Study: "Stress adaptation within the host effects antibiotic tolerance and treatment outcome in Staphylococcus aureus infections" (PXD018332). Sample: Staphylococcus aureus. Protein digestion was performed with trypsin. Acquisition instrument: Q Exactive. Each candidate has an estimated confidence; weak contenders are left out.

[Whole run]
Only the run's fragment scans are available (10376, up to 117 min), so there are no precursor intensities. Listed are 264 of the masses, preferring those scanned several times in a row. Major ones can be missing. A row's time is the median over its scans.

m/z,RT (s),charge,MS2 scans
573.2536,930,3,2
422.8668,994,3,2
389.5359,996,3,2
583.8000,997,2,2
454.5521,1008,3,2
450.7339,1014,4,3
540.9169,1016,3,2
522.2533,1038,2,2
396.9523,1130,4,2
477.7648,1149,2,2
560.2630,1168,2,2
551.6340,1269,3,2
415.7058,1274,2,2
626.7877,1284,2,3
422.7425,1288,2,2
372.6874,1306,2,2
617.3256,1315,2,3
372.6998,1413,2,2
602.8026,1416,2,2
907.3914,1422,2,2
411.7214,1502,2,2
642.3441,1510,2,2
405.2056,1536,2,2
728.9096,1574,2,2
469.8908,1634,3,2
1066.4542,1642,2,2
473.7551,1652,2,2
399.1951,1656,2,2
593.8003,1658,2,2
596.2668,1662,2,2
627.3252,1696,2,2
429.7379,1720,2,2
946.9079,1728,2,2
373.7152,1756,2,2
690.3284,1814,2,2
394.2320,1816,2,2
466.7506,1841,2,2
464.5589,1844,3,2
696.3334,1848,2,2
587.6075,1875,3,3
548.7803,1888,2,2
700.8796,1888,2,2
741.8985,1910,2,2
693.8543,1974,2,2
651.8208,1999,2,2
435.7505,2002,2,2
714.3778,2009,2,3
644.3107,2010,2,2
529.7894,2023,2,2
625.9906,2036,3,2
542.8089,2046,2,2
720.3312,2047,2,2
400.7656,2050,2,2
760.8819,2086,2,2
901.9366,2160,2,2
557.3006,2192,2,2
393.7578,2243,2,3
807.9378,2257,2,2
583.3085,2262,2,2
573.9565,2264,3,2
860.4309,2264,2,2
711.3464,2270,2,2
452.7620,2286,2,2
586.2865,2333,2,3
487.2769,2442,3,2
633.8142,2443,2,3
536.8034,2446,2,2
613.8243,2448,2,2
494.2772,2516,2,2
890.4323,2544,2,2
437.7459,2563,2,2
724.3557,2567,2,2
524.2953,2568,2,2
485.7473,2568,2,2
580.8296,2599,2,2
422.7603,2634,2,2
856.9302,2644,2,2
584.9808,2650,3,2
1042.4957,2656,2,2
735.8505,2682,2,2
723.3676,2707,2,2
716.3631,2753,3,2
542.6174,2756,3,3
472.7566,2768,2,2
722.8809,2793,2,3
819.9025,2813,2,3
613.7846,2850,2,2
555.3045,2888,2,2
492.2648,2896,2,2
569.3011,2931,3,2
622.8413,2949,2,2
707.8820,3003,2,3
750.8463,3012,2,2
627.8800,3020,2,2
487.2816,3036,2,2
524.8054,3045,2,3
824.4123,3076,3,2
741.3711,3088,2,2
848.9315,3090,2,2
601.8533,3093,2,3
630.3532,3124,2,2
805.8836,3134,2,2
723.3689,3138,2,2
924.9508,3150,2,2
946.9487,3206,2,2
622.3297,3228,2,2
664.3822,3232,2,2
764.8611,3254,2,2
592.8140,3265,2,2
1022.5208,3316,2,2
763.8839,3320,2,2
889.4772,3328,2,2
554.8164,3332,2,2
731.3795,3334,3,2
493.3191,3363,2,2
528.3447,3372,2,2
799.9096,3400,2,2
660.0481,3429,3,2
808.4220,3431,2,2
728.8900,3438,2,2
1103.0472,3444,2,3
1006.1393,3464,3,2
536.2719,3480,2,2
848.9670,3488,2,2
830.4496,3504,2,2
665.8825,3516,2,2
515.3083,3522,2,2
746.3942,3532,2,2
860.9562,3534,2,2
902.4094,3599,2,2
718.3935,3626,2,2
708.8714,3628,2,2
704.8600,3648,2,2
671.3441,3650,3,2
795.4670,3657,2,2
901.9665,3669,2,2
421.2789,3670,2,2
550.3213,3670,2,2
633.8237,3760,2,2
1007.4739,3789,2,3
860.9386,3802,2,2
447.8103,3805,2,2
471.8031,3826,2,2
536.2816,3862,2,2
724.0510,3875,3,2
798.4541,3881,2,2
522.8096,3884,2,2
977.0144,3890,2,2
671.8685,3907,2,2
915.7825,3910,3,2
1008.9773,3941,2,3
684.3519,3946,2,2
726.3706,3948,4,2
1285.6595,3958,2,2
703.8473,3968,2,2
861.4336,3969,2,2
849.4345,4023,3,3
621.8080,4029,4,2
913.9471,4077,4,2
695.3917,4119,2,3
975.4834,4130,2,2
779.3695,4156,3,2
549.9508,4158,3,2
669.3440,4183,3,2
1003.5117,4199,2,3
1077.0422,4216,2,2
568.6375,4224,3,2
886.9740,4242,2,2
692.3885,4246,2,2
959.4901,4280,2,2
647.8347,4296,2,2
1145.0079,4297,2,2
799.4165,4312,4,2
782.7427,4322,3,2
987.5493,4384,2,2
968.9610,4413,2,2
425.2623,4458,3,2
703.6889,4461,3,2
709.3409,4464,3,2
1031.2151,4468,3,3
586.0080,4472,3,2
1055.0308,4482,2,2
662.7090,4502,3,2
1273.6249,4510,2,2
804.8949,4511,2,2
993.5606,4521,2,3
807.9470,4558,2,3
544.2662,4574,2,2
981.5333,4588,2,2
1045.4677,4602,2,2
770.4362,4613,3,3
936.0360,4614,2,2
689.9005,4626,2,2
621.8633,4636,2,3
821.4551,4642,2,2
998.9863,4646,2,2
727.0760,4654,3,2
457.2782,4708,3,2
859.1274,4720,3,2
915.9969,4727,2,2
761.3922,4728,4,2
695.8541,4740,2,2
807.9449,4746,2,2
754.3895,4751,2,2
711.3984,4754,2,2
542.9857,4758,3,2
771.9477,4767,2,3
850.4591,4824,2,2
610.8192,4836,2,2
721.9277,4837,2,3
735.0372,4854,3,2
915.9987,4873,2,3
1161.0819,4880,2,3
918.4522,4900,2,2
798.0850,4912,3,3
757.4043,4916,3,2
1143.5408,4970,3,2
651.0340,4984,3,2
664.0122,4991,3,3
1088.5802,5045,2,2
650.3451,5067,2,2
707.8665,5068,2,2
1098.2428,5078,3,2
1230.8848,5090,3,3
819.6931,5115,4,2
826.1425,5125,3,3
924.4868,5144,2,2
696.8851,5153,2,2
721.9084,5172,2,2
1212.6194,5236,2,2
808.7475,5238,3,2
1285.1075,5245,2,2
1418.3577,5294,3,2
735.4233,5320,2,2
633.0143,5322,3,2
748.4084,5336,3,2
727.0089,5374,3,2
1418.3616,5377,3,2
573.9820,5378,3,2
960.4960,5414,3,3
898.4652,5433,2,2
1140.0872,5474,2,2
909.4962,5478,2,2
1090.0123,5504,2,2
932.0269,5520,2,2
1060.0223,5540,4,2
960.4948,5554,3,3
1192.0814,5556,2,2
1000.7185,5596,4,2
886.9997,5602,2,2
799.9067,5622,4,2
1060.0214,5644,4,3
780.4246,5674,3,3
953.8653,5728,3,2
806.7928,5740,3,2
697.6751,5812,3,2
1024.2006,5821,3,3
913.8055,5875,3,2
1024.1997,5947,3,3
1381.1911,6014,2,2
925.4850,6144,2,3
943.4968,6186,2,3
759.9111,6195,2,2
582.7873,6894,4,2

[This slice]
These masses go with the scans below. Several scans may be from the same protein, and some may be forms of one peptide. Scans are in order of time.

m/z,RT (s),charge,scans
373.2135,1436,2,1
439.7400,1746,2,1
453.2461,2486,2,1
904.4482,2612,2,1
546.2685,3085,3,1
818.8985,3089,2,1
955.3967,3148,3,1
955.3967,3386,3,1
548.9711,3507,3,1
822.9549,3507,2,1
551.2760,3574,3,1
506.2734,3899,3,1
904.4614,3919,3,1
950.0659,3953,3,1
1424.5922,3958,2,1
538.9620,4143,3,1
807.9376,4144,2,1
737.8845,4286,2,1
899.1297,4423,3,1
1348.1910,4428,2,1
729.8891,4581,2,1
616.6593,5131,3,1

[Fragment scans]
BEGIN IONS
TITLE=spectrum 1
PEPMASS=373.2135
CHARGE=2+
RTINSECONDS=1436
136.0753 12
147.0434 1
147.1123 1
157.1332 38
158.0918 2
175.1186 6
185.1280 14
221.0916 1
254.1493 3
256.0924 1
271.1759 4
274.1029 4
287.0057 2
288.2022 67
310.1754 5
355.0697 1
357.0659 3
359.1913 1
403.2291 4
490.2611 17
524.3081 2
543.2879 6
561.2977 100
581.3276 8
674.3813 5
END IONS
Rank 1: ALASDLR [high, 99%]
Marked peaks: 561.2977 y5, 288.2022 y2, 157.1332 a2, 490.2611 y4, 185.1280 b2, 543.2879 y5-H2O, 175.1186 y1, 674.3813 y6, 271.1759 y2-NH3, 403.2291 y3, 274.1029 internal ASD, 158.0918 y1-NH3, 256.0924 internal ASD-H2O

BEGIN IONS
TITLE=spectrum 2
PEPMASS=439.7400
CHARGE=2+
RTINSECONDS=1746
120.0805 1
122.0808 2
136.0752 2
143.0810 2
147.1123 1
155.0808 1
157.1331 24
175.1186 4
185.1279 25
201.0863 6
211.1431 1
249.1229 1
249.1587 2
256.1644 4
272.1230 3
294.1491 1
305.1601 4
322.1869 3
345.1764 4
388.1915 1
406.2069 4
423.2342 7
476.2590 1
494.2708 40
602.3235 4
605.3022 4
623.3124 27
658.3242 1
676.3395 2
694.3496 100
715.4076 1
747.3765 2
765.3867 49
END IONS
Rank 1: unidentified

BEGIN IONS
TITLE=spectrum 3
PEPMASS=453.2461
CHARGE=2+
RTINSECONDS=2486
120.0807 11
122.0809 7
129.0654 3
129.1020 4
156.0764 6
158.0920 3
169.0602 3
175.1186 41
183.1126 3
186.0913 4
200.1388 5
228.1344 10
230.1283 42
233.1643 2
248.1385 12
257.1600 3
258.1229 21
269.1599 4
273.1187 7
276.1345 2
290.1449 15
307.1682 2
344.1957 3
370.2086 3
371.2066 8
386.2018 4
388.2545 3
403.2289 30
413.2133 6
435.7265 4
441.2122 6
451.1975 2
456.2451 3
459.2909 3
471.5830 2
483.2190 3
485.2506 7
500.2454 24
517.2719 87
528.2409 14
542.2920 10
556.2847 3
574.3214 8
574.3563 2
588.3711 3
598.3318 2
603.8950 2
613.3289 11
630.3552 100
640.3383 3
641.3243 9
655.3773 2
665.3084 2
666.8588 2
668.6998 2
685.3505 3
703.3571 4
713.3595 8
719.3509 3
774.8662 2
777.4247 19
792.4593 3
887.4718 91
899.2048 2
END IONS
Rank 1: QFLNIDR [high, 99%]
Marked peaks: 630.3552 y5, 517.2719 y4, 175.1186 y1, 403.2289 y3, 500.2454 y4-NH3, 258.1229 b2-H2O, 777.4247 y6, 290.1449 y2, 248.1385 a2, 120.0807 F immonium, 613.3289 y5-NH3, 228.1344 internal LN, 713.3595 b6-H2O, 371.2066 b3-H2O, 485.2506 b4-H2O, 273.1187 y2-NH3, 200.1388 internal LN-CO, 386.2018 y3-NH3, 158.0920 y1-NH3, 456.2451 internal LNID, 307.1682 y5-NH3++, 598.3318 b5-H2O, 276.1345 b2

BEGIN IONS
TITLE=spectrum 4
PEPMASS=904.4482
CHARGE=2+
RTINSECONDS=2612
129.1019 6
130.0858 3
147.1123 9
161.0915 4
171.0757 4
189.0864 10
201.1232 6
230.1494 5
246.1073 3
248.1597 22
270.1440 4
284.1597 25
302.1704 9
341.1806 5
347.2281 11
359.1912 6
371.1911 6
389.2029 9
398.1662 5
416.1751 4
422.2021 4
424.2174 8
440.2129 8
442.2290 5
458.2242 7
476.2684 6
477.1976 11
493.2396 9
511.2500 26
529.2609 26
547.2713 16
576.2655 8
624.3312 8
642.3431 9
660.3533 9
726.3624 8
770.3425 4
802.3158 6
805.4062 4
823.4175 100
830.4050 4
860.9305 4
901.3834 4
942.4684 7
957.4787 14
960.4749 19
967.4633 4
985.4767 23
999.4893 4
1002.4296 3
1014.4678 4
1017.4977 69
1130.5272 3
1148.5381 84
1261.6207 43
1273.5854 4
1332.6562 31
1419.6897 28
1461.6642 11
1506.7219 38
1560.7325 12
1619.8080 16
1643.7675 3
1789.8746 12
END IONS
Rank 1: STLSSAIMGHPSYEVTK [high, 99%]
Marked peaks: 823.4175 y7, 1148.5381 y10, 1017.4977 y9, 1261.6207 y11, 1506.7219 y14, 1332.6562 y12, 1419.6897 y13, 529.2609 b6-H2O, 284.1597 b3-H2O, 985.4767 b10, 248.1597 y2, 960.4749 y8, 547.2713 b6, 1619.8080 y15, 957.4787 a10, 1560.7325 b15, 347.2281 y3, 477.1976 internal PSYE, 1461.6642 b14, 189.0864 b2, 493.2396 b10++, 642.3431 b7-H2O, 147.1123 y1, 660.3533 b7, 302.1704 b3, 389.2029 b4, 726.3624 y6, 576.2655 internal PSYEV, 458.2242 b5-H2O, 942.4684 y8-H2O, 371.1911 b4-H2O, 359.1912 internal LSSA, 476.2684 y4, 201.1232 internal LS, 129.1019 y1-H2O, 230.1494 y2-H2O, 967.4633 b10-H2O, 805.4062 y7-H2O, 830.4050 b9-H2O, 860.9305 y16++, 171.0757 b2-H2O, 161.0915 a2, 999.4893 y9-H2O, 1130.5272 y10-H2O, 1643.7675 b16-H2O, 246.1073 internal SSA, 130.0858 y1-NH3

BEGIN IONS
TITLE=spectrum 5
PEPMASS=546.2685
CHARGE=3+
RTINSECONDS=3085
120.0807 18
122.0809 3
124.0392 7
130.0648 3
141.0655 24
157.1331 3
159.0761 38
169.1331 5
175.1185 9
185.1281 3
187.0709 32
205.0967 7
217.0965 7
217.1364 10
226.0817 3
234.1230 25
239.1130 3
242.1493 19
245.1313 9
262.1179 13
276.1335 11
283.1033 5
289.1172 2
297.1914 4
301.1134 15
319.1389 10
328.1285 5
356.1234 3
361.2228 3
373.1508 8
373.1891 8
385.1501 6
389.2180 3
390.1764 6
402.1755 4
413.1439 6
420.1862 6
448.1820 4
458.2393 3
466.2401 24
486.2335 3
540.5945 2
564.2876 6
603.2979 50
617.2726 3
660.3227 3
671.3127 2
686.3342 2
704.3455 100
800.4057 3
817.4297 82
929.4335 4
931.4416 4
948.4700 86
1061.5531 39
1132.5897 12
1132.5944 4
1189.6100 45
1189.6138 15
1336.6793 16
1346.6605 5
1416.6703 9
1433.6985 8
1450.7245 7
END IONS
Rank 1: GENFGALMITHYQR [high, 99%]
Marked peaks: 704.3455 y5, 948.4700 y7, 817.4297 y6, 603.2979 y4, 1061.5531 y8, 159.0761 a2, 187.0709 b2, 234.1230 internal NF-CO, 466.2401 y3, 242.1493 internal GAL, 120.0807 F immonium, 1336.6793 y11, 301.1134 b3, 1189.6138 y10, 262.1179 internal NF, 276.1335 internal FGA, 217.1364 internal LM-CO, 319.1389 internal NFG, 245.1313 internal LM, 175.1185 y1, 373.1891 internal GALM, 1433.6985 y12-NH3, 205.0967 internal FG, 1450.7245 y12, 420.1862 a4, 390.1764 internal NFGA, 283.1033 b3-H2O, 402.1755 internal THY, 448.1820 b4, 1132.5944 y9, 931.4416 y7-NH3, 389.2180 internal FGAL, 800.4057 y6-NH3, 157.1331 internal AL-CO, 239.1130 internal TH, 185.1281 internal AL, 671.3127 b7-H2O, 686.3342 y5-H2O, 540.5945 parent-NH3+++

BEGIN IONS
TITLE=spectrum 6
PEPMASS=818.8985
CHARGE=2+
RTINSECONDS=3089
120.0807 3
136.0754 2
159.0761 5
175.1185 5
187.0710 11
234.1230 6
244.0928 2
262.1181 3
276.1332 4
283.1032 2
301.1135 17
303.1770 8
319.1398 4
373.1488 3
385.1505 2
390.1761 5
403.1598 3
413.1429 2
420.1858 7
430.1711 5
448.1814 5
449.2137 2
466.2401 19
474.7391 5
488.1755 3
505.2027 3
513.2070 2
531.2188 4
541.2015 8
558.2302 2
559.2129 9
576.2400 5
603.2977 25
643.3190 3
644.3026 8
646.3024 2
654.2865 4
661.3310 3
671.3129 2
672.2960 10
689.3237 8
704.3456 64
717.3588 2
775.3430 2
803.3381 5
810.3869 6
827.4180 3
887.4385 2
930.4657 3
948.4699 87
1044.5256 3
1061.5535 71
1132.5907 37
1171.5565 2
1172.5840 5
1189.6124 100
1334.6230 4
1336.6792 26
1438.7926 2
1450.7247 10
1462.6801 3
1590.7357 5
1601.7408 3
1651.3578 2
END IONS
The same neutral mass as scan 5, at another charge and at about the same time. Shared peaks include scan 5's y4, y5, y7, y8, y9, y10, y11 and y12.
Rank 1: GENFGALMITHYQR [high, 99%]
Marked peaks: 1189.6124 y10, 948.4699 y7, 1061.5535 y8, 704.3456 y5, 1132.5907 y9, 1336.6792 y11, 603.2977 y4, 466.2401 y3, 301.1135 b3, 187.0710 b2, 672.2960 b7-NH3, 1450.7247 y12, 559.2129 b6-NH3, 303.1770 y2, 689.3237 b7, 420.1858 a4, 810.3869 parent-NH3++, 234.1230 internal NF-CO, 474.7391 y7++, 1172.5840 y10-NH3, 576.2400 b6, 390.1761 internal NFGA, 159.0761 a2, 430.1711 b4-H2O, 175.1185 y1, 448.1814 b4, 803.3381 b8-NH3, 319.1398 internal NFG, 1334.6230 b12, 276.1332 internal FGA, 488.1755 b5-NH3, 661.3310 a7, 1044.5256 y8-NH3, 1462.6801 b13, 262.1181 internal NF, 120.0807 F immonium, 505.2027 b5, 930.4657 y7-H2O, 449.2137 y3-NH3, 671.3129 b7-H2O, 1171.5565 b11, 283.1032 b3-H2O, 136.0754 Y immonium, 558.2302 b6-H2O, 717.3588 y12-NH3++, 244.0928 internal EN

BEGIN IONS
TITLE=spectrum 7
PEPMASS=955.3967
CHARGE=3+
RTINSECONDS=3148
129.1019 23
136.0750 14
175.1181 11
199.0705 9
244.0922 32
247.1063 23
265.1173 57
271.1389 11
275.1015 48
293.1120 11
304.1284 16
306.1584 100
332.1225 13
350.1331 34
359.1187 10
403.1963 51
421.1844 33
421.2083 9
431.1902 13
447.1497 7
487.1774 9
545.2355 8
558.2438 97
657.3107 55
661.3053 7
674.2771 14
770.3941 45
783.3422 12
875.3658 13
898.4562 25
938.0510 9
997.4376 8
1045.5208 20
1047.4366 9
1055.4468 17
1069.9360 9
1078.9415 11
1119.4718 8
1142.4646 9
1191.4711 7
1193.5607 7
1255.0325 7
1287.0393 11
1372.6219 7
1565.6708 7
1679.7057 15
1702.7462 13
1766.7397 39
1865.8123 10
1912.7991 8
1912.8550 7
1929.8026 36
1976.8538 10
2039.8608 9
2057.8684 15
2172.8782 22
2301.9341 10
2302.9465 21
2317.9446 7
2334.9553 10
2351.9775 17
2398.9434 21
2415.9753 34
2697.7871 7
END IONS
Rank 1: EYGVNEDQYSNEDEM[Oxidation]FQLVHDMR [high, 99%]
Marked peaks: 306.1584 y2, 558.2438 y4, 265.1173 a2, 657.3107 y5, 275.1015 b2-H2O, 770.3941 y6, 1766.7397 y14, 1929.8026 y15, 350.1331 b3, 2415.9753 y19, 421.1844 y3, 244.0922 internal NE, 898.4562 y7, 2172.8782 y17, 2302.9465 y18 M+1, 2398.9434 y19-NH3, 1045.5208 y8, 2351.9775 y19-CH4SO, 2057.8684 y16, 1679.7057 y13, 136.0750 Y immonium, 674.2771 b6-H2O, 1702.7462 y14-CH4SO, 431.1902 b4-H2O, 332.1225 b3-H2O, 875.3658 y14-NH3++, 783.3422 y12++, 271.1389 internal GVN, 293.1120 b2, 175.1181 y1, 1865.8123 y15-CH4SO, 359.1187 internal NED, 2301.9341 y18, 1142.4646 y18-H2O++, 487.1774 internal NEDQ, 2039.8608 y16-H2O, 545.2355 b5-H2O, 661.3053 y10++, 1372.6219 y11-CH4SO, 1565.6708 y12

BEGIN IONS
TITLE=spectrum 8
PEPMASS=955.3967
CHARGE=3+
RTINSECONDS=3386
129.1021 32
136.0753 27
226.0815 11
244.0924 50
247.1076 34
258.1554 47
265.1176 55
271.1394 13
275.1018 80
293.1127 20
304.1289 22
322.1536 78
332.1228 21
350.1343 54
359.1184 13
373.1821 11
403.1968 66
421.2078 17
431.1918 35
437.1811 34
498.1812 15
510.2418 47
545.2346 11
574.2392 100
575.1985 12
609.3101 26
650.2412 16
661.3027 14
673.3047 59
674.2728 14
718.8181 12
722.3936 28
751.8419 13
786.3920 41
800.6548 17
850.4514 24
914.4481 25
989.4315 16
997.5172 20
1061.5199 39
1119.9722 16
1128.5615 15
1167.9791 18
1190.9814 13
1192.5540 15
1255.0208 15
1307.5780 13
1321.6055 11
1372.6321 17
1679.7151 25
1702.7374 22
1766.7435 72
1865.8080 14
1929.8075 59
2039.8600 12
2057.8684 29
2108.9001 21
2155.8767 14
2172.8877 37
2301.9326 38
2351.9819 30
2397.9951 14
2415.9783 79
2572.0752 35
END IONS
Same precursor as scan 7, but 4 min later. A modification may sit on another residue here, which would move the fragments between the two sites. Shared peaks include that scan's y10++, y13, y14, y15, y16, y17, y18 and y19.
Rank 1: EYGVNEDQYSNEDEMFQLVHDM[Oxidation]R [high, 99%]
Marked peaks: 574.2392 y4, 275.1018 b2-H2O, 2415.9783 y19, 322.1536 y2, 1766.7435 y14, 673.3047 y5, 1929.8075 y15, 265.1176 a2, 350.1343 b3, 244.0924 internal NE, 258.1554 y2-CH4SO, 510.2418 y4-CH4SO, 786.3920 y6, 1061.5199 y8, 2301.9326 y18, 2172.8877 y17, 2572.0752 y21, 431.1918 b4-H2O, 437.1811 y3, 2351.9819 y19-CH4SO, 2057.8684 y16, 722.3936 y6-CH4SO, 136.0753 Y immonium, 609.3101 y5-CH4SO, 914.4481 y7, 1679.7151 y13, 850.4514 y7-CH4SO, 1702.7374 y14-CH4SO, 332.1228 b3-H2O, 2108.9001 y17-CH4SO, 293.1127 b2, 997.5172 y8-CH4SO, 1372.6321 y11-CH4SO, 1128.5615 y9-CH4SO, 1192.5540 y9, 1865.8080 y15-CH4SO, 674.2728 b6-H2O, 2155.8767 y17-NH3, 661.3027 y10++, 271.1394 internal GVN, 359.1184 internal NED, 718.8181 y11++, 2039.8600 y16-H2O, 1321.6055 y10, 545.2346 b5-H2O, 226.0815 internal NE-H2O, 373.1821 y3-CH4SO

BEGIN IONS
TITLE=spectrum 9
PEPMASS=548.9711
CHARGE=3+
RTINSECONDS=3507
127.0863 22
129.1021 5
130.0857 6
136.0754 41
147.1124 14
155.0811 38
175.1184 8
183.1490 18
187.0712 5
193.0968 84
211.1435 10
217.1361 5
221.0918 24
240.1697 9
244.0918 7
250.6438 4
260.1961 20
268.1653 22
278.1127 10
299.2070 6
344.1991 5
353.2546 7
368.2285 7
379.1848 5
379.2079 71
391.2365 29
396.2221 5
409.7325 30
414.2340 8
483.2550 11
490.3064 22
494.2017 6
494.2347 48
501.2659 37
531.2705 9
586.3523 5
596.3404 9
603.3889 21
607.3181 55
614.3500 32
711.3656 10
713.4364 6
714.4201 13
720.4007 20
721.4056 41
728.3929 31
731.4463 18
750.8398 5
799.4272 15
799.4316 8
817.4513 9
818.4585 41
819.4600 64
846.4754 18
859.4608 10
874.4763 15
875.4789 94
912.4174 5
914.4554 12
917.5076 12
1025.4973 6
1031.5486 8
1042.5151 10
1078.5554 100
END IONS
Rank 1: KGLDSLNADQLVMLK [high, 99%]
Marked peaks: 501.2659 b5, 614.3500 b6, 728.3929 b7, 391.2365 y3, 490.3064 y4, 603.3889 y5, 260.1961 y2, 846.4754 y7, 731.4463 y6, 147.1124 y1, 714.4201 y6-NH3, 917.5076 y8, 914.4554 b9, 483.2550 b5-H2O, 1042.5151 b10, 711.3656 b7-NH3, 596.3404 b6-H2O, 414.2340 b4, 799.4316 b8, 1031.5486 y9, 299.2070 b3, 1025.4973 b10-NH3, 130.0857 y1-NH3, 396.2221 b4-H2O, 586.3523 a6, 344.1991 internal LVM, 129.1021 y1-H2O
Likely co-fragmented peptide: GYGPLLDGFR (2+, m/z 547.79): 175.1184 y1, 221.0918 b2, 278.1127 b3, 379.2079 y3, 494.2347 y4, 607.3181 y5, 720.4007 y6, 817.4513 y7, 874.4763 y8

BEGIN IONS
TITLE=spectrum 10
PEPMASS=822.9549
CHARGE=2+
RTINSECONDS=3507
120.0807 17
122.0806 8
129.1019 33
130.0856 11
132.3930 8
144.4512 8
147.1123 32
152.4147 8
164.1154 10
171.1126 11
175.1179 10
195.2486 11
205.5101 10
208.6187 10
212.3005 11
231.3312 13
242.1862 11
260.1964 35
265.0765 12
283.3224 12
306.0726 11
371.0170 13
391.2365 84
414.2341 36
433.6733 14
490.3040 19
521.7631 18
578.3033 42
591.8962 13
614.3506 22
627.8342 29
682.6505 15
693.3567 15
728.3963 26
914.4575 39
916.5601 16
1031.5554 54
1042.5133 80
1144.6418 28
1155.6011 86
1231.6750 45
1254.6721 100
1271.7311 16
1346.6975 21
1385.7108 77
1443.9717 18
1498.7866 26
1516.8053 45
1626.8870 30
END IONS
Same neutral mass as scan 9, at another charge and at about the same time. Shared peaks include scan 9's b7, b9, b10, y1, y2, y3, y4 and y9.
Rank 1: KGLDSLNADQLVMLK [high, 99%]
Marked peaks: 1254.6721 b12, 1155.6011 b11, 391.2365 y3, 1042.5133 b10, 1385.7108 b13, 1031.5554 y9, 1231.6750 y11, 1516.8053 y14, 578.3033 b11++, 914.4575 b9, 414.2341 b4, 260.1964 y2, 129.1019 y1-H2O, 147.1123 y1, 627.8342 b12++, 1144.6418 y10, 1498.7866 b14, 728.3963 b7, 614.3506 b6, 1346.6975 y12, 490.3040 y4, 521.7631 b10++, 693.3567 b13++, 242.1862 y2-H2O, 130.0856 y1-NH3, 171.1126 internal GL

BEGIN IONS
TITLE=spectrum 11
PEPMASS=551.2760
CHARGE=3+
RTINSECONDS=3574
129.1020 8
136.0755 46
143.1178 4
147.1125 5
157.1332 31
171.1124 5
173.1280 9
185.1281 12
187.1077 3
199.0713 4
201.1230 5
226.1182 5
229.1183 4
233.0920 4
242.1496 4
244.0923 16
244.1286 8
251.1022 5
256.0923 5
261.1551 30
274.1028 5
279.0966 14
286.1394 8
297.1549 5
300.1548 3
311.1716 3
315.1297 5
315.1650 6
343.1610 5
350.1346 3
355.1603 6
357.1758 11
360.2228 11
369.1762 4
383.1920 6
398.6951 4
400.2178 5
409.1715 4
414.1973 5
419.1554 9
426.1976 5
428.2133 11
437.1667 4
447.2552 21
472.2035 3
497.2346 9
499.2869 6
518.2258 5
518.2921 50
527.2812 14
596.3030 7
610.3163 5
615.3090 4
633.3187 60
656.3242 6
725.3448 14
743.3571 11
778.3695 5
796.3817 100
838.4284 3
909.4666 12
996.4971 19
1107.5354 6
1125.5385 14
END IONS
Rank 1: ALGDAVESIYDASVNK [high, 99%]
Marked peaks: 796.3817 y7, 633.3187 y6, 518.2921 y5, 136.0755 Y immonium, 157.1332 a2, 261.1551 y2, 447.2552 y4, 996.4971 y9, 244.0923 internal GDA, 527.2812 b6, 1125.5385 y10, 725.3448 b8-H2O, 279.0966 internal YD, 185.1281 b2, 909.4666 y8, 743.3571 b8, 428.2133 b5, 360.2228 y3, 357.1758 b4, 173.1280 internal SI-CO, 244.1286 y2-NH3, 129.1020 y1-H2O, 286.1394 internal LGD, 656.3242 b7, 499.2869 a6, 1107.5354 y10-H2O, 147.1125 y1, 251.1022 internal YD-CO, 274.1028 internal DAS, 778.3695 y7-H2O, 256.0923 internal DAS-H2O, 400.2178 a5, 171.1124 internal LG, 343.1610 internal GDAV, 201.1230 internal SI, 615.3090 y6-H2O, 229.1183 internal VE, 437.1667 internal YDAS, 242.1496 b3, 398.6951 y7++, 143.1178 internal LG-CO, 350.1346 internal YDA, 838.4284 b9-H2O, 300.1548 internal AVE, 187.1077 internal SV

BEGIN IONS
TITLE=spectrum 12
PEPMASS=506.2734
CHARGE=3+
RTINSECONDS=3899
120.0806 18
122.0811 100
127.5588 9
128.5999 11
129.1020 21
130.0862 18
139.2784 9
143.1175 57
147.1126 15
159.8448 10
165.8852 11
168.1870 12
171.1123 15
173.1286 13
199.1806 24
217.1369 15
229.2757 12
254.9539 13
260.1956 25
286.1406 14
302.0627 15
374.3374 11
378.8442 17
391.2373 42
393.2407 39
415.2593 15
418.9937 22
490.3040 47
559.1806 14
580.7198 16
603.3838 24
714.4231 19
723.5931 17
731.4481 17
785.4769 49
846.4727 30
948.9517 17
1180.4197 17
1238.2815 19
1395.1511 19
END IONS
Compared with scan 9, the neutral mass is about 128.09 Da lighter. Recurring here: scan 9's y1, y2, y3, y4, y5, y6 and y7. Shifted by that mass: scan 9's b3 to 171.1123 (b2 here), b4 to 286.1406 (b3 here).
Rank 1: GLDSLNADQLVMLK [high, 99%]
Marked peaks: 143.1175 a2, 490.3040 y4, 391.2373 y3, 846.4727 y7, 260.1956 y2, 603.3838 y5, 129.1020 y1-H2O, 714.4231 y6-NH3, 130.0862 y1-NH3, 731.4481 y6, 147.1126 y1, 171.1123 b2, 286.1406 b3

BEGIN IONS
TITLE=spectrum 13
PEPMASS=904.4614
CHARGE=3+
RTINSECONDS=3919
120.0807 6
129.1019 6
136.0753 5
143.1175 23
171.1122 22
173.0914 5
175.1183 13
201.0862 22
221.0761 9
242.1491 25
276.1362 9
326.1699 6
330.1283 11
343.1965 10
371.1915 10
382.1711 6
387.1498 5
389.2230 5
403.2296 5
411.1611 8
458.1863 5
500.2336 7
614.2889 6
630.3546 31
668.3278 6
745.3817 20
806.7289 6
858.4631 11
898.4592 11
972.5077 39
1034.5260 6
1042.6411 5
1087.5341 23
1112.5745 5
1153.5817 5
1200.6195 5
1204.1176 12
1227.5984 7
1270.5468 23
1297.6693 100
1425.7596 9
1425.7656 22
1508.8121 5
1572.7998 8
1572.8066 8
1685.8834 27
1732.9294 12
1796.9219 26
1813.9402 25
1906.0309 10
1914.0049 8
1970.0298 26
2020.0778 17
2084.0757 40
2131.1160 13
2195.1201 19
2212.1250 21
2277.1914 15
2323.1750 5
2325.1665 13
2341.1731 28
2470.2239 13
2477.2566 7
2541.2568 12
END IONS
Rank 1: GLAEEQNGVQLM[Oxidation]KPIDNLDNLLDR [high, 99%]
Marked peaks: 1297.6693 y11, 2084.0757 y18, 972.5077 y8, 630.3546 y5, 2341.1731 y20, 1685.8834 y14, 1796.9219 y15-NH3, 1970.0298 y17, 242.1491 b3, 1813.9402 y15, 1087.5341 y9, 143.1175 a2, 201.0862 internal AE, 171.1122 b2, 1425.7656 y12, 2212.1250 y19, 745.3817 y6, 2195.1201 y19-NH3, 2020.0778 y18-CH4SO, 175.1183 y1, 2470.2239 y21, 2541.2568 y22, 858.4631 y7, 330.1283 internal AEE, 898.4592 parent-H2O+++, 343.1965 a4, 1906.0309 y17-CH4SO, 371.1915 b4, 276.1362 internal M[Oxidation]K, 1572.8066 y13, 500.2336 b5, 2477.2566 y22-CH4SO, 326.1699 internal PID, 458.1863 internal AEEQ, 2323.1750 y20-H2O, 1200.6195 y10, 173.0914 internal AE-CO, 389.2230 internal LM[Oxidation]K, 387.1498 internal EEQ, 403.2296 y3

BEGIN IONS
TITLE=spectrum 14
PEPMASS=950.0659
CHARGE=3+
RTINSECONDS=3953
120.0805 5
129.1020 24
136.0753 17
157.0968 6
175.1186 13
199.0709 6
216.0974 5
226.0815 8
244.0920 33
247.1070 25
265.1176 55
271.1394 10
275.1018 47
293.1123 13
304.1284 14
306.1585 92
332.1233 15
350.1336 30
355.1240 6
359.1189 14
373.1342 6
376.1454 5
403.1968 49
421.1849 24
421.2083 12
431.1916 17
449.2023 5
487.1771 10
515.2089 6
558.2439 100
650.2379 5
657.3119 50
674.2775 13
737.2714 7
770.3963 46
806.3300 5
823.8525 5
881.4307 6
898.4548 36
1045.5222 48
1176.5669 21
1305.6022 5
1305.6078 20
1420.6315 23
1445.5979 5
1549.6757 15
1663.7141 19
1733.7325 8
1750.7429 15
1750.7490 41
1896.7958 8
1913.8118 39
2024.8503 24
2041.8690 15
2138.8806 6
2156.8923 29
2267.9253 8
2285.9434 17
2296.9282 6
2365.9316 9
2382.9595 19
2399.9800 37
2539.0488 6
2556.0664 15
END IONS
Relative to scan 7, the neutral mass is about 15.99 Da lighter. The peaks in common include scan 7's y1, y2, y3, y4, y5, y6, y7 and y8. Moved by the same mass: that scan's y12 to 1549.6757, y13 to 1663.7141, y14 to 1750.7490, y15 to 1913.8118, y16 to 2041.8690.
Rank 1: EYGVNEDQYSNEDEMFQLVHDMR [high, 99%]
Marked peaks: 558.2439 y4, 306.1585 y2, 265.1176 a2, 657.3119 y5, 1045.5222 y8, 275.1018 b2-H2O, 770.3963 y6, 1750.7490 y14, 1913.8118 y15, 2399.9800 y19, 898.4548 y7, 244.0920 internal NE, 350.1336 b3, 2156.8923 y17, 129.1020 internal GV-CO, 421.1849 y3, 2024.8503 y16-NH3, 1420.6315 y11, 1176.5669 y9, 1305.6078 y10, 2382.9595 y19-NH3, 1663.7141 y13, 2285.9434 y18, 431.1916 b4-H2O, 136.0753 Y immonium, 2041.8690 y16, 2556.0664 y21, 332.1233 b3-H2O, 1549.6757 y12, 359.1189 internal NED, 674.2775 b6-H2O, 293.1123 b2, 175.1186 y1, 421.2083 a4, 271.1394 internal GVN, 487.1771 internal NEDQ, 226.0815 internal NE-H2O, 1733.7325 y14-NH3, 1896.7958 y15-NH3, 2267.9253 y18-H2O, 2138.8806 y17-H2O, 881.4307 y7-NH3, 355.1240 internal EDQ-H2O, 373.1342 internal EDQ, 157.0968 internal GV, 2539.0488 y21-NH3, 449.2023 b4, 120.0805 F immonium, 216.0974 internal NE-CO, 823.8525 y13-NH3++

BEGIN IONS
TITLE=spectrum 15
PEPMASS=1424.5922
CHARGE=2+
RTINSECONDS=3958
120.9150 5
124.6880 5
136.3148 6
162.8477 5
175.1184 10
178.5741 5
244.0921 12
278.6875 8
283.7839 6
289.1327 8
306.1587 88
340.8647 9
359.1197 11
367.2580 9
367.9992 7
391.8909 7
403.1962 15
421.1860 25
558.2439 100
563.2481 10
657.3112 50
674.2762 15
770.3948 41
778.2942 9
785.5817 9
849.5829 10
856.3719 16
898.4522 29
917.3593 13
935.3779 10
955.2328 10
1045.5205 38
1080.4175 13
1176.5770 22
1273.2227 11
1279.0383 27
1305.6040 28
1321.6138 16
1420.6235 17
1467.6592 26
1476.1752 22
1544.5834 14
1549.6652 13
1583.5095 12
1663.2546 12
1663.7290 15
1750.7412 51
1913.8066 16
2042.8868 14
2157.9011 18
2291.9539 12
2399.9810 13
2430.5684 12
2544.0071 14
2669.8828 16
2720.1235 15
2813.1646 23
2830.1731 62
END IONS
Same neutral mass as scan 14, in a different charge state and at about the same time. Shared peaks include scan 14's y8, y10, y11, y12, y13, y14, y15 and y19.
Rank 1: EYGVNEDQYSNEDEMFQLVHDMR [high, 99%]
Marked peaks: 558.2439 y4, 306.1587 y2, 1750.7412 y14, 657.3112 y5, 770.3948 y6, 1045.5205 y8, 898.4522 y7, 1305.6040 y10, 421.1860 y3, 1420.6235 y11, 1913.8066 y15, 674.2762 b6-H2O, 1663.7290 y13, 1549.6652 y12, 2399.9810 y19, 1080.4175 b9-H2O, 917.3593 b8-H2O, 244.0921 internal NE, 359.1197 internal NED, 935.3779 b8, 563.2481 b5, 175.1184 y1, 289.1327 y2-NH3

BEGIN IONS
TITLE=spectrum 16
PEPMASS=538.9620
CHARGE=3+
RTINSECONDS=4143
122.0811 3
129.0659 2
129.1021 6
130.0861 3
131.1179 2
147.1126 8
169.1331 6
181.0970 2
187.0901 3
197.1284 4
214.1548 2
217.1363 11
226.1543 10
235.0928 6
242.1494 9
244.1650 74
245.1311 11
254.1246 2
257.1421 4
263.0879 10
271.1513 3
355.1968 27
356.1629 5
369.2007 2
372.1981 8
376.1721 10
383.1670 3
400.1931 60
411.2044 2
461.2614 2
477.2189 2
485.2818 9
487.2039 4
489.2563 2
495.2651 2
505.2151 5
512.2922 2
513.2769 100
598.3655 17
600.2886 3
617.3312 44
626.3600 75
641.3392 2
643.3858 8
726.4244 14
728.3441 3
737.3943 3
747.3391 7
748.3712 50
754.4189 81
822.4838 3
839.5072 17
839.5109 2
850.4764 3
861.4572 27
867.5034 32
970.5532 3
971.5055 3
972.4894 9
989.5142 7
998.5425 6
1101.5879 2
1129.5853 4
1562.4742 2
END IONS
Rank 1: RNEILQLMMLEPK [high, 99%]
Marked peaks: 513.2769 b4, 754.4189 b6, 626.3600 b5, 244.1650 y2, 400.1931 b3, 748.3712 y6, 617.3312 y5, 867.5034 b7, 861.4572 y7, 355.1968 y3-H2O, 598.3655 a5, 839.5072 a7, 726.4244 a6, 217.1363 internal LM-CO, 245.1311 internal LM, 226.1543 y2-H2O, 376.1721 internal LMM, 263.0879 internal MM, 242.1494 internal LQ, 972.4894 y8-NH3, 485.2818 a4, 372.1981 a3, 147.1126 y1, 989.5142 y8, 998.5425 b8, 235.0928 internal MM-CO, 129.1021 y1-H2O, 505.2151 internal MMLE, 1129.5853 b9, 257.1421 b4++, 971.5055 y8-H2O, 271.1513 b2, 850.4764 b7-NH3, 970.5532 a8, 130.0861 y1-NH3, 737.3943 b6-NH3, 383.1670 b3-NH3, 495.2651 y8++, 254.1246 b2-NH3, 1101.5879 a9, 214.1548 internal LQ-CO, 489.2563 internal LMML, 369.2007 b6-NH3++

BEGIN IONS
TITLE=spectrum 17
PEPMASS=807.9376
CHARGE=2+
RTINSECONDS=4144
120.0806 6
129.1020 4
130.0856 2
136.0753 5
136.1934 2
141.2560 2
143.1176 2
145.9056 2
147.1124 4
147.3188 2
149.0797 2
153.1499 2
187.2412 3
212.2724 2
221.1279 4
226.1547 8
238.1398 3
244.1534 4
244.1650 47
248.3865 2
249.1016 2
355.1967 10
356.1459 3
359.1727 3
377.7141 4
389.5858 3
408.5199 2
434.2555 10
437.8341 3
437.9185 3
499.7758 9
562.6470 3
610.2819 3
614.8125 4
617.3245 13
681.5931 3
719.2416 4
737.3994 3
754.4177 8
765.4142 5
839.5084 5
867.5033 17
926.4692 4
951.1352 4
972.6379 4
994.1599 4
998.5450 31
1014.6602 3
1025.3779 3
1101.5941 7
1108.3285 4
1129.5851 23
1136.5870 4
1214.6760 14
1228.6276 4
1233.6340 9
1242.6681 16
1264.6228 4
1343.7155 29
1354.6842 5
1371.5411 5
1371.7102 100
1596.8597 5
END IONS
Same neutral mass as scan 16, in a different charge state and at about the same time. Recurring here: that scan's b6, b7, b8, b9, y1 and y2.
Rank 1: RNEILQLMMLEPK [high, 99%]
Marked peaks: 1371.7102 b11, 244.1650 y2, 998.5450 b8, 1343.7155 a11, 1129.5851 b9, 867.5033 b7, 1242.6681 b10, 1214.6760 a10, 355.1967 y3-H2O, 434.2555 b7++, 499.7758 b8++, 754.4177 b6, 226.1547 y2-H2O, 1101.5941 a9, 1354.6842 b11-NH3, 839.5084 a7, 147.1124 y1, 129.1020 y1-H2O, 377.7141 b6++, 737.3994 b6-NH3, 130.0856 y1-NH3

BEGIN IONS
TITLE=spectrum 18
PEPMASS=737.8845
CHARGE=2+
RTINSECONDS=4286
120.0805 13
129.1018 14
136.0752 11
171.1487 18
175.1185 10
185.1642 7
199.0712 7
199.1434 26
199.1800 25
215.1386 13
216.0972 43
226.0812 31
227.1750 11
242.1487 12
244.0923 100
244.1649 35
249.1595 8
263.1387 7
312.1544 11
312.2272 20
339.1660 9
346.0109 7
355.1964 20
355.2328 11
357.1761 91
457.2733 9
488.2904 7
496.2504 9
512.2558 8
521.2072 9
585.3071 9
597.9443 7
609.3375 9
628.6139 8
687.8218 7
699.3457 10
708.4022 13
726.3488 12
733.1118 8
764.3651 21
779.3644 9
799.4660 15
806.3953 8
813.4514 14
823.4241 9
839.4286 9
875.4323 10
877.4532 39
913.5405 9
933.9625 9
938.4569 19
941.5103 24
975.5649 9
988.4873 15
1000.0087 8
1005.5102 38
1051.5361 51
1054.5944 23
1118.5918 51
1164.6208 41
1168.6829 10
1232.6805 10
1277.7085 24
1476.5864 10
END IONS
Rank 1: NEILQLMM[Oxidation]LEPK [low, 55%] / NEILQLM[Oxidation]MLEPK [low, 45%]
Marked peaks for the first candidate: 244.0923 b2, 357.1761 b3, 1118.5918 y9, 216.0972 a2, 877.4532 y7, 1005.5102 y8, 244.1649 y2, 226.0812 b2-H2O, 199.1800 internal IL-CO, 941.5103 y8-CH4SO, 1054.5944 y9-CH4SO, 764.3651 y6, 355.1964 y3-H2O, 988.4873 y8-NH3, 129.1018 y1-H2O, 813.4514 y7-CH4SO, 242.1487 internal LQ, 355.2328 internal ILQ, 227.1750 internal IL, 521.2072 internal MM[Oxidation]LE, 339.1660 b3-H2O
Likely co-fragmented peptide: VVIIIDDVLYTGR (2+, m/z 738.43): 175.1185 y1, 199.1434 b2, 312.2272 b3, 496.2504 y4, 609.3375 y5, 708.4022 y6, 823.4241 y7, 938.4569 y8, 1051.5361 y9, 1164.6208 y10, 1277.7085 y11

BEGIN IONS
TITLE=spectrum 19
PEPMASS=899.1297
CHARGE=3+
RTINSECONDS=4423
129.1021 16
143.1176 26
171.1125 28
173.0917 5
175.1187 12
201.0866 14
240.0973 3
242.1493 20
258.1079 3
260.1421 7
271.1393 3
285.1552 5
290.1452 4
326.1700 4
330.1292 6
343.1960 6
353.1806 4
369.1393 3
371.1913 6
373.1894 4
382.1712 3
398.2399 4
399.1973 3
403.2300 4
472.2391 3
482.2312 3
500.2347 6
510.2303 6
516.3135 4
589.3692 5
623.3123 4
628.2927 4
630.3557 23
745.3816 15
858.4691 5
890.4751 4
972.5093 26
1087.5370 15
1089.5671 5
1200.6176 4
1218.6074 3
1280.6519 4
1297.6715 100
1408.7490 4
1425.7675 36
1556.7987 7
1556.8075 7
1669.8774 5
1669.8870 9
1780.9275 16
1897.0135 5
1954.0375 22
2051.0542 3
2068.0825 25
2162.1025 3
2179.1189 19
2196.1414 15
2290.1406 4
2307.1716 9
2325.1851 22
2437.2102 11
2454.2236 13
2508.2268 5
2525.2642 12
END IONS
Against scan 13, the neutral mass is about 16.00 Da lighter. Recurring here: that scan's y5, y6, y7, y8, y9, y10, y11 and y12. Moved by the same mass: scan 13's y13 to 1556.8075, y14 to 1669.8870, y17 to 1954.0375, y18 to 2068.0825, y19 to 2196.1414.
Rank 1: GLAEEQNGVQLMKPIDNLDNLLDR [high, 99%]
Marked peaks: 1297.6715 y11, 1425.7675 y12, 171.1125 b2, 143.1176 a2, 972.5093 y8, 2068.0825 y18, 630.3557 y5, 1954.0375 y17, 2325.1851 y20, 242.1493 b3, 2179.1189 y19-NH3, 1780.9275 y15-NH3, 745.3816 y6, 2196.1414 y19, 1087.5370 y9, 201.0866 internal AE, 2454.2236 y21, 175.1187 y1, 2525.2642 y22, 2437.2102 y21-NH3, 1669.8870 y14, 2307.1716 y20-H2O, 1556.8075 y13, 260.1421 internal MK, 371.1913 b4, 330.1292 internal AEE, 343.1960 a4, 500.2347 b5, 173.0917 internal AE-CO, 858.4691 y7, 1089.5671 y19-H2O++, 285.1552 internal GVQ, 2508.2268 y22-NH3, 1897.0135 y16, 1200.6176 y10, 1280.6519 y11-NH3, 1408.7490 y12-NH3, 403.2300 y3, 373.1894 internal QLM, 326.1700 internal PID, 290.1452 y2, 516.3135 y4, 890.4751 y15-H2O++, 398.2399 internal GVQL, 353.1806 b4-H2O, 628.2927 b6, 258.1079 internal EQ, 2051.0542 y18-NH3, 399.1973 internal QNGV, 271.1393 internal NGV, 240.0973 internal EQ-H2O, 1218.6074 y21-H2O++, 472.2391 a5

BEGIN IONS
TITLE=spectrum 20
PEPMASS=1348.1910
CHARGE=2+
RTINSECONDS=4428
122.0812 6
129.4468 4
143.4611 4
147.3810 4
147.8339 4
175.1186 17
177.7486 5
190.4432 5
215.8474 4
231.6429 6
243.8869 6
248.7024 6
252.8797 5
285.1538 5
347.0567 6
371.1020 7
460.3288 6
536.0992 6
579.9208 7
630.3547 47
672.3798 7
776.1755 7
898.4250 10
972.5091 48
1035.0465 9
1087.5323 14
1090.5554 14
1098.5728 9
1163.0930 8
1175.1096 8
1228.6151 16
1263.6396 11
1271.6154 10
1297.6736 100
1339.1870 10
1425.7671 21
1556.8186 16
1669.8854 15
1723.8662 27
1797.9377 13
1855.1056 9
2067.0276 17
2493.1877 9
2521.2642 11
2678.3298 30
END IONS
The same neutral mass as scan 19, in a different charge state and at about the same time. Shared peaks include that scan's y1, y5, y8, y9, y11, y12, y13 and y14.
Rank 1: GLAEEQNGVQLMKPIDNLDNLLDR [high, 99%]
Marked peaks: 1297.6736 y11, 972.5091 y8, 630.3547 y5, 1723.8662 b16, 1425.7671 y12, 175.1186 y1, 1556.8186 y13, 1669.8854 y14, 1087.5323 y9, 1797.9377 y15, 2521.2642 b23, 1339.1870 parent-H2O++, 898.4250 b9, 1098.5728 y19++, 1163.0930 y20++, 285.1538 internal GVQ

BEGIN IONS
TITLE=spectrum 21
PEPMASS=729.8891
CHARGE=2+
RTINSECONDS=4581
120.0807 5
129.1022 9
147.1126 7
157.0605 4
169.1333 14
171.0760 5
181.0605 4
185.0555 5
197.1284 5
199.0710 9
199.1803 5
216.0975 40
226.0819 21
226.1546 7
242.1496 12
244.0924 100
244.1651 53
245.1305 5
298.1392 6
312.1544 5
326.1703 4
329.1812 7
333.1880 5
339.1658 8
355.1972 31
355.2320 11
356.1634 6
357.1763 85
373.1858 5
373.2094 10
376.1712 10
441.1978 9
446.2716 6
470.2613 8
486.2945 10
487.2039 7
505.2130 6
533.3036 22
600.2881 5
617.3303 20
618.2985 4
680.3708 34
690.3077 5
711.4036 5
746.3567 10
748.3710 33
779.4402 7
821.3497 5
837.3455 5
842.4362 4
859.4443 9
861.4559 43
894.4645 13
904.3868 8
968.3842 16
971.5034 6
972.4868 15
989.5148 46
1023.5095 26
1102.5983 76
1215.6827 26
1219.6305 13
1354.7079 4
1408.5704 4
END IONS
Against scan 17, the neutral mass is about 156.10 Da lighter. Recurring here: that scan's y1 and y2. Shifted by that mass: scan 17's b7 to 711.4036 (b6 here), b8 to 842.4362 (b7 here).
Rank 1: NEILQLMMLEPK [high, 99%]
Marked peaks: 244.0924 b2, 357.1763 b3, 1102.5983 y9, 244.1651 y2, 989.5148 y8, 861.4559 y7, 216.0975 a2, 748.3710 y6, 355.1972 y3-H2O, 1215.6827 y10, 226.0819 b2-H2O, 617.3303 y5, 972.4868 y8-NH3, 242.1496 internal LQ, 355.2320 internal ILQ, 373.2094 y3, 486.2945 y4, 376.1712 internal LMM, 129.1022 y1-H2O, 470.2613 b4, 339.1658 b3-H2O, 226.1546 y2-H2O, 329.1812 a3, 147.1126 y1, 971.5034 y8-H2O, 505.2130 internal MMLE, 245.1305 internal LM, 711.4036 b6, 842.4362 b7

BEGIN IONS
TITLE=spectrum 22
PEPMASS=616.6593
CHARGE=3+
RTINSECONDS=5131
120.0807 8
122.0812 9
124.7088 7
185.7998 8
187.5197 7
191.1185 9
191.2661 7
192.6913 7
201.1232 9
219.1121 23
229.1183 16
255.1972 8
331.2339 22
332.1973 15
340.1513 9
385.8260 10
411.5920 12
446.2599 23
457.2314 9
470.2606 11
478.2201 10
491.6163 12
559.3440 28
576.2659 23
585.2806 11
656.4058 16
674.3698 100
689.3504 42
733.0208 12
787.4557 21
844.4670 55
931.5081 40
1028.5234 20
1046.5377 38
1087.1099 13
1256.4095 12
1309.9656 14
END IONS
Rank 1: FAILDEIDSGLDIDALK [high, 99%]
Marked peaks: 674.3698 y6, 689.3504 b6, 931.5081 y9, 1046.5377 y10, 559.3440 y5, 446.2599 y4, 219.1121 b2, 331.2339 y3, 787.4557 y7, 1028.5234 y10-H2O, 229.1183 internal LD, 332.1973 b3, 457.2314 internal LDID, 201.1232 internal LD-CO, 191.1185 a2, 120.0807 F immonium

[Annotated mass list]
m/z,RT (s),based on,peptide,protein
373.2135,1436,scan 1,ALASDLR,fda
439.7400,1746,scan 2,no label,-
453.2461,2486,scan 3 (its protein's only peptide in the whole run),QFLNIDR,Phosphatase (A0AAU8WNA1) (rests on one peptide)
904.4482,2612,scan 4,STLSSAIMGHPSYEVTK,sufC
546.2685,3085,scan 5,GENFGALMITHYQR,sufC
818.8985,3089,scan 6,GENFGALMITHYQR,sufC
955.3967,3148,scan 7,EYGVNEDQYSNEDEM[Oxidation]FQLVHDMR,fda
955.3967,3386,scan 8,EYGVNEDQYSNEDEMFQLVHDM[Oxidation]R,fda
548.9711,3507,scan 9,KGLDSLNADQLVMLK,fda
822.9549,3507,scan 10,KGLDSLNADQLVMLK,fda
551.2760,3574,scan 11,ALGDAVESIYDASVNK,fda
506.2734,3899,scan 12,GLDSLNADQLVMLK,fda
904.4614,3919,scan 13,GLAEEQNGVQLM[Oxidation]KPIDNLDNLLDR,a variant or close relative of fda
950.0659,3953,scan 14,EYGVNEDQYSNEDEMFQLVHDMR,fda
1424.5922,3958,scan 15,EYGVNEDQYSNEDEMFQLVHDMR,fda
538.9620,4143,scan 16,RNEILQLMMLEPK,sufC
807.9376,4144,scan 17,RNEILQLMMLEPK,sufC
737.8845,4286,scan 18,NEILQLMM[Oxidation]LEPK (site uncertain),sufC
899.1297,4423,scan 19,GLAEEQNGVQLMKPIDNLDNLLDR,a variant or close relative of fda
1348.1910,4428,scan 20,GLAEEQNGVQLMKPIDNLDNLLDR,a variant or close relative of fda
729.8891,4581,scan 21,NEILQLMMLEPK,sufC
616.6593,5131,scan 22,FAILDEIDSGLDIDALK,sufC

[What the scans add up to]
- Scans 1, 7, 8, 9, 10, 11, 12, 13, 14, 15, 19 and 20: 6 peptides of Fructose-bisphosphate aldolase class 1 (fda, P67472) or of its close relatives.
- Scans 4, 5, 6, 16, 17, 18, 21 and 22: 5 peptides of ABC superfamily ATP binding cassette transporter, ABC protein (sufC, A0A0D1IDK8). These scans cover residues 44-60, 154-183 and 194-207 of its 253 residues.